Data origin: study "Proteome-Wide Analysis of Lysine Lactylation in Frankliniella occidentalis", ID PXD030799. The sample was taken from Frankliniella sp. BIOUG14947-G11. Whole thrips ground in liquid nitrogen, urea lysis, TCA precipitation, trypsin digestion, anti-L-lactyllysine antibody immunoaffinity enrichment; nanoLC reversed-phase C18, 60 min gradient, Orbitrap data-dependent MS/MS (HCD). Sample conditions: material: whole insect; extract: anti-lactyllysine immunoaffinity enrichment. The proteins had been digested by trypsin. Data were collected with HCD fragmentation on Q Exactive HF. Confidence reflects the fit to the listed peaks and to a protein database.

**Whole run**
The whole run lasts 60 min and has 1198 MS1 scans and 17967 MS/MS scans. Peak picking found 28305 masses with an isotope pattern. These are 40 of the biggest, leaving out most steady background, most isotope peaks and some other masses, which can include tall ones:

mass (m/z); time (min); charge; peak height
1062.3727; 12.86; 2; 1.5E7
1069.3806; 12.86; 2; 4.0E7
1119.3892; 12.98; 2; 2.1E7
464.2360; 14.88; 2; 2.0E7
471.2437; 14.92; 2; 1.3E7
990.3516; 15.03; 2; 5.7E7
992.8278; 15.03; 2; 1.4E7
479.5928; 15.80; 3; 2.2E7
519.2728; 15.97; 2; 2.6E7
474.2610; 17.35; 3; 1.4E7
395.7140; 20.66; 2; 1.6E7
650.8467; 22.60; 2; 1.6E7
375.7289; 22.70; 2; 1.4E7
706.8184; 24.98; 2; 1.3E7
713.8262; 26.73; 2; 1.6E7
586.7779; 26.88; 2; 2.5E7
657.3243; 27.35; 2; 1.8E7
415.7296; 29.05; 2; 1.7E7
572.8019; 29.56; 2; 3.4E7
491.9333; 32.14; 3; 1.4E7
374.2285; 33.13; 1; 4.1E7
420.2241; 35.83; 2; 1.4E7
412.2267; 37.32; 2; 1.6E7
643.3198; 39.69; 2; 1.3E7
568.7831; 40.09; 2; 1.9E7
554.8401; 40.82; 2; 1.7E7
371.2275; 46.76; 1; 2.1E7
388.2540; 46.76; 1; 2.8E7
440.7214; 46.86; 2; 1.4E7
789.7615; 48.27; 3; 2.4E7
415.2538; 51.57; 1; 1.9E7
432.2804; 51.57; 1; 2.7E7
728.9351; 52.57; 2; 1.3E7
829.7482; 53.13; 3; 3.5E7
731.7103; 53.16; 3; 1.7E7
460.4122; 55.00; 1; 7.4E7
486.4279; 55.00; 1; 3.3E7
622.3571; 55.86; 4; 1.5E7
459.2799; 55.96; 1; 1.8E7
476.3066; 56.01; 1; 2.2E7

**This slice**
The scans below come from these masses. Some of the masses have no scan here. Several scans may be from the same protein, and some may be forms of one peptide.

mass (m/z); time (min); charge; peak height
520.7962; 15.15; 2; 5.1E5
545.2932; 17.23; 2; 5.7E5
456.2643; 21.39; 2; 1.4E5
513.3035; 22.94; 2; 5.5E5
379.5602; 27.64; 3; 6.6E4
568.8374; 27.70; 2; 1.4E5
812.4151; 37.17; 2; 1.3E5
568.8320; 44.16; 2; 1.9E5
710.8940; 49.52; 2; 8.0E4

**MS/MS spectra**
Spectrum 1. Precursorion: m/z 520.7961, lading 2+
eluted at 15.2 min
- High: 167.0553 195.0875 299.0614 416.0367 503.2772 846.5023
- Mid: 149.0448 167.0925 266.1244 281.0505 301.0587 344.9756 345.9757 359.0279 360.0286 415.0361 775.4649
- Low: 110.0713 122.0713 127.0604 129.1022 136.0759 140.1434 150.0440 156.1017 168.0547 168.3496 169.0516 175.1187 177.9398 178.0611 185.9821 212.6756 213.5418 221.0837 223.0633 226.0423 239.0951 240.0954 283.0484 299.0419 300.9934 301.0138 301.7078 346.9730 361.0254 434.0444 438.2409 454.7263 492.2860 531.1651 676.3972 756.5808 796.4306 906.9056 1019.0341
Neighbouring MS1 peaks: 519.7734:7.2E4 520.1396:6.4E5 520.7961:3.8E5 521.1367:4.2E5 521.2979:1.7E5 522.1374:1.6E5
Likeliest peptide: GHAVTK(lac)SLR (prob. 90%)
Protein: Glycogen [starch] synthase (LOC113208859, A0A9C6WZJ5, Frankliniella occidentalis)
Fragment annotation: 110.0713 -> imm. H, 167.0925 -> a2, 175.1187 -> y1, 195.0875 -> b2, 266.1244 -> b3, 492.2860 -> y8²⁺, 676.3972 -> y5, 775.4649 -> y6, 846.5023 -> y7

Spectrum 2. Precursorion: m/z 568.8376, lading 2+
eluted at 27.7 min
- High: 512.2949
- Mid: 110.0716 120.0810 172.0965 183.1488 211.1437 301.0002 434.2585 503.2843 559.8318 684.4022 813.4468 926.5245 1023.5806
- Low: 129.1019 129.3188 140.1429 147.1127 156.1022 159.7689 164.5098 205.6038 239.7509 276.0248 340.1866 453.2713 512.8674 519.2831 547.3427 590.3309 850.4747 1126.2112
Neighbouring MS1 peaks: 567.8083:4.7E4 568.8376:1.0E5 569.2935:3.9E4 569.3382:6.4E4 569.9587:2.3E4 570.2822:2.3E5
Likeliest peptide: LPLEHIK(lac)SK (prob. 90%)
Protein: Fasciclin-1 (LOC113212539, A0A9C6U5D6, Frankliniella occidentalis)
Fragment annotation: 110.0716 -> imm. H, 129.1019 -> y1-H2O, 147.1127 -> y1, 183.1488 -> a2, 211.1437 -> b2, 340.1866 -> int(PLE), 434.2585 -> y3, 453.2713 -> b4, 503.2843 -> y8-H2O²⁺, 512.2949 -> y8²⁺, 547.3427 -> y4, 559.8318 -> parent-H2O²⁺, 590.3309 -> b5, 684.4022 -> y5, 813.4468 -> y6, 926.5245 -> y7, 1023.5806 -> y8

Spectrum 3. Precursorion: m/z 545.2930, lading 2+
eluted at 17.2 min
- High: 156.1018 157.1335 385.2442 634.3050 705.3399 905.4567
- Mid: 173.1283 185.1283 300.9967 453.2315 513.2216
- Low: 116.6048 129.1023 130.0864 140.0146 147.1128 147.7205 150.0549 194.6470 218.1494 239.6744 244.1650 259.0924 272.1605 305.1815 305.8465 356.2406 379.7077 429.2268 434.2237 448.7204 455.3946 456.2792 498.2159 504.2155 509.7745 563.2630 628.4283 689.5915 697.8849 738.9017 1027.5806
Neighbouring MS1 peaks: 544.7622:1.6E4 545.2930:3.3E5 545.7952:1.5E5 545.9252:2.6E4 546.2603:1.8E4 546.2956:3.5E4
Likeliest peptide: ALK(lac)AAEESAK (prob. 90%)
Protein: Staphylococcal nuclease domain-containing protein 1 (LOC113203370, A0A6J1RXX4, Frankliniella occidentalis)
Fragment annotation: 129.1023 -> y1-H2O, 130.0864 -> y1-NH3, 147.1128 -> y1, 157.1335 -> a2, 185.1283 -> b2, 218.1494 -> y2, 244.1650 -> int(K(lac)A-CO), 259.0924 -> int(EE), 272.1605 -> int(K(lac)A), 305.1815 -> y3, 385.2442 -> b3, 434.2237 -> y4, 453.2315 -> y8²⁺, 456.2792 -> b4, 509.7745 -> y9²⁺, 563.2630 -> y5, 634.3050 -> y6, 705.3399 -> y7, 905.4567 -> y8

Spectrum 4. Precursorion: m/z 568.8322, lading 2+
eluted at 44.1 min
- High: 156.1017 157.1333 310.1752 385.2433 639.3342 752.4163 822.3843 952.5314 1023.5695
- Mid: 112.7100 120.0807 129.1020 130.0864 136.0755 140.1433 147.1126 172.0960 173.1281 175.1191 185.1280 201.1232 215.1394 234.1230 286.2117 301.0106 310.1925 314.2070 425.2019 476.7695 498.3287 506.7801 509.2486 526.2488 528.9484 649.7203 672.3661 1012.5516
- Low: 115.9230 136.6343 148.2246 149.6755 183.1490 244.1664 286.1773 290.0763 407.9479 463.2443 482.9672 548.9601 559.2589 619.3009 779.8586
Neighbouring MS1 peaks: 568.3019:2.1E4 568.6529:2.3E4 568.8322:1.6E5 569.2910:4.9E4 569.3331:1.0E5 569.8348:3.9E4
Likeliest peptide: LAK(lac)LLTDYK (prob. 90%)
Protein: Staphylococcal nuclease domain-containing protein 1 (LOC113203370, A0A6J1RXX4, Frankliniella occidentalis)
Fragment annotation: 129.1020 -> y1-H2O, 130.0864 -> y1-NH3, 136.0755 -> imm. Y, 147.1126 -> y1, 157.1333 -> a2, 185.1280 -> b2, 215.1394 -> int(LT), 286.2117 -> int(K(lac)L-CO), 310.1752 -> y2, 314.2070 -> int(K(lac)L), 385.2433 -> b3, 425.2019 -> y3, 476.7695 -> y7²⁺, 498.3287 -> b4, 526.2488 -> y4, 639.3342 -> y5, 752.4163 -> y6, 952.5314 -> y7, 1023.5695 -> y8

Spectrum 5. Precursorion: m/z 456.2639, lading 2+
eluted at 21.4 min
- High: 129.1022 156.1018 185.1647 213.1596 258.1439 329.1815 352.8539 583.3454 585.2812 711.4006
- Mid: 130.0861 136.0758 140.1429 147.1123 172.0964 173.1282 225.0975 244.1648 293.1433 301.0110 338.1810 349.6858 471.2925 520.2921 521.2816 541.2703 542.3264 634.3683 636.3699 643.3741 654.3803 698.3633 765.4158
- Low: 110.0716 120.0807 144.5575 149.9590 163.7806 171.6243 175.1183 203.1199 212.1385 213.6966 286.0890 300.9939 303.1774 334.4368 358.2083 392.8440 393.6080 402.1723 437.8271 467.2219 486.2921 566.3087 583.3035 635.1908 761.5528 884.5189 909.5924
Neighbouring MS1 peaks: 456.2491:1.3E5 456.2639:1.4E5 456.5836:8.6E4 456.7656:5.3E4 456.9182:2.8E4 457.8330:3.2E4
Likeliest peptide: K(lac)GAPPLEK (prob. 90%)
Protein: Staphylococcal nuclease domain-containing protein 1 (LOC113203370, A0A6J1RXX4, Frankliniella occidentalis)
Fragment annotation: 129.1022 -> y1-H2O, 130.0861 -> y1-NH3, 147.1123 -> y1, 173.1282 -> a1, 258.1439 -> b2, 329.1815 -> b3, 486.2921 -> y4, 583.3454 -> y5, 636.3699 -> b6, 654.3803 -> y6, 711.4006 -> y7, 765.4158 -> b7

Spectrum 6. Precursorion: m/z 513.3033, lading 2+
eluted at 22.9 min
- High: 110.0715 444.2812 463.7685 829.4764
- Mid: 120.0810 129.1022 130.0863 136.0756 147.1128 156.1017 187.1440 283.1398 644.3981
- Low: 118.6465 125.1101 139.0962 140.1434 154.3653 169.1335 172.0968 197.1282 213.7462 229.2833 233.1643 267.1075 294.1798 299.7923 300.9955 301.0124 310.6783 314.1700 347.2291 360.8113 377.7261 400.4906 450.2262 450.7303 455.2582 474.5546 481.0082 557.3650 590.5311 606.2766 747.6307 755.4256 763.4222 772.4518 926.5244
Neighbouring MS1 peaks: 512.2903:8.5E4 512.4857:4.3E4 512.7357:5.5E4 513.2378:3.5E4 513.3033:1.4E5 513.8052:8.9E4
Likeliest peptide: VPGQSLPK(lac)K (prob. 90%)
Protein: Staphylococcal nuclease domain-containing protein 1 (LOC113203370, A0A6J1RXX4, Frankliniella occidentalis)
Fragment annotation: 129.1022 -> y1-H2O, 130.0863 -> y1-NH3, 147.1128 -> y1, 169.1335 -> a2, 197.1282 -> b2, 283.1398 -> int(PGQ), 347.2291 -> y2, 377.7261 -> y6-H2O²⁺, 444.2812 -> y3, 455.2582 -> y8-NH3²⁺, 463.7685 -> y8²⁺, 557.3650 -> y4, 644.3981 -> y5, 755.4256 -> y6-NH3, 772.4518 -> y6, 829.4764 -> y7, 926.5244 -> y8

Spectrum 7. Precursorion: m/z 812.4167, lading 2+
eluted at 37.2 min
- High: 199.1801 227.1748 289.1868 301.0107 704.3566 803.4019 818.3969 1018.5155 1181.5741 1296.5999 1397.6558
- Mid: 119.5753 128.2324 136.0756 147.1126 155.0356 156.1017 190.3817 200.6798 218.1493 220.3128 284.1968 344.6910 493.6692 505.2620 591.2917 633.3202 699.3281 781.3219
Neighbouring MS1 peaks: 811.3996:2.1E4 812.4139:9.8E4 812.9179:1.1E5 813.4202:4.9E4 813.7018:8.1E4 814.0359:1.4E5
Likeliest peptide: LLTDYK(lac)NAQSEAAK (prob. 90%)
Protein: Staphylococcal nuclease domain-containing protein 1 (LOC113203370, A0A6J1RXX4, Frankliniella occidentalis)
Fragment annotation: 136.0756 -> imm. Y, 147.1126 -> y1, 199.1801 -> a2, 218.1493 -> y2, 227.1748 -> b2, 289.1868 -> y3, 505.2620 -> y5, 591.2917 -> y10²⁺, 633.3202 -> y6, 699.3281 -> y12²⁺, 704.3566 -> y7, 803.4019 -> parent-H2O²⁺, 818.3969 -> y8, 1018.5155 -> y9, 1181.5741 -> y10, 1296.5999 -> y11, 1397.6558 -> y12

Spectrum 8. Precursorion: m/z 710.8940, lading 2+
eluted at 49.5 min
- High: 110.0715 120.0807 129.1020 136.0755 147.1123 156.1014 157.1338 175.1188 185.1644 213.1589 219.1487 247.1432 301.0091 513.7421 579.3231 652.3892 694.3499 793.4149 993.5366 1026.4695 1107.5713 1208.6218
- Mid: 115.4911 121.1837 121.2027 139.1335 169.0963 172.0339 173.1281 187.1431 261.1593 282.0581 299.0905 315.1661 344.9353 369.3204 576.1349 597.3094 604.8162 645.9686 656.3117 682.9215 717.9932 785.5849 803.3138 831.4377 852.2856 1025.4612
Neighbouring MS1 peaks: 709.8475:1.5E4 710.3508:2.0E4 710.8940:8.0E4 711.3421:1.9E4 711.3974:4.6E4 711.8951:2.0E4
Likeliest peptide: VLTNK(lac)VDSGFLR (prob. 90%)
Protein: Fasciclin-1 (LOC113212539, A0A9C6U5D6, Frankliniella occidentalis)
Fragment annotation: 120.0807 -> imm. F, 175.1188 -> y1, 185.1644 -> a2, 213.1589 -> b2, 579.3231 -> y5, 604.8162 -> y10²⁺, 694.3499 -> y6, 793.4149 -> y7, 993.5366 -> y8, 1107.5713 -> y9, 1208.6218 -> y10

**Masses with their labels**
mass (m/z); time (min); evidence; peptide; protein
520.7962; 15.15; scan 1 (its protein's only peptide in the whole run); GHAVTK(lac)SLR; Glycogen [starch] synthase (A0A9C6WZJ5) (rests on one peptide)
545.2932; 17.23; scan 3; ALK(lac)AAEESAK; Staphylococcal nuclease domain-containing protein 1 (A0A6J1RXX4)
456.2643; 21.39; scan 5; K(lac)GAPPLEK; Staphylococcal nuclease domain-containing protein 1 (A0A6J1RXX4)
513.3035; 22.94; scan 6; VPGQSLPK(lac)K; Staphylococcal nuclease domain-containing protein 1 (A0A6J1RXX4)
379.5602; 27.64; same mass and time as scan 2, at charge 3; LPLEHIK(lac)SK; Fasciclin-1 (A0A9C6U5D6)
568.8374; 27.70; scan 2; LPLEHIK(lac)SK; Fasciclin-1 (A0A9C6U5D6)
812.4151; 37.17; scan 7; LLTDYK(lac)NAQSEAAK; Staphylococcal nuclease domain-containing protein 1 (A0A6J1RXX4)
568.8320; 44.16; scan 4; LAK(lac)LLTDYK; Staphylococcal nuclease domain-containing protein 1 (A0A6J1RXX4)
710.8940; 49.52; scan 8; VLTNK(lac)VDSGFLR; Fasciclin-1 (A0A9C6U5D6)

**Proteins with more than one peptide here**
- Scans 2 and 8: 2 peptides of Fasciclin-1 (LOC113212539, A0A9C6U5D6, Frankliniella occidentalis). These scans cover residues 143-154 and 200-208 of its 466 residues.
- Scans 3, 4, 5, 6 and 7: 5 peptides of Staphylococcal nuclease domain-containing protein 1 (LOC113203370, A0A6J1RXX4, Frankliniella occidentalis). These scans cover residues 32-39, 345-353, 631-640 and 860-876 of its 897 residues.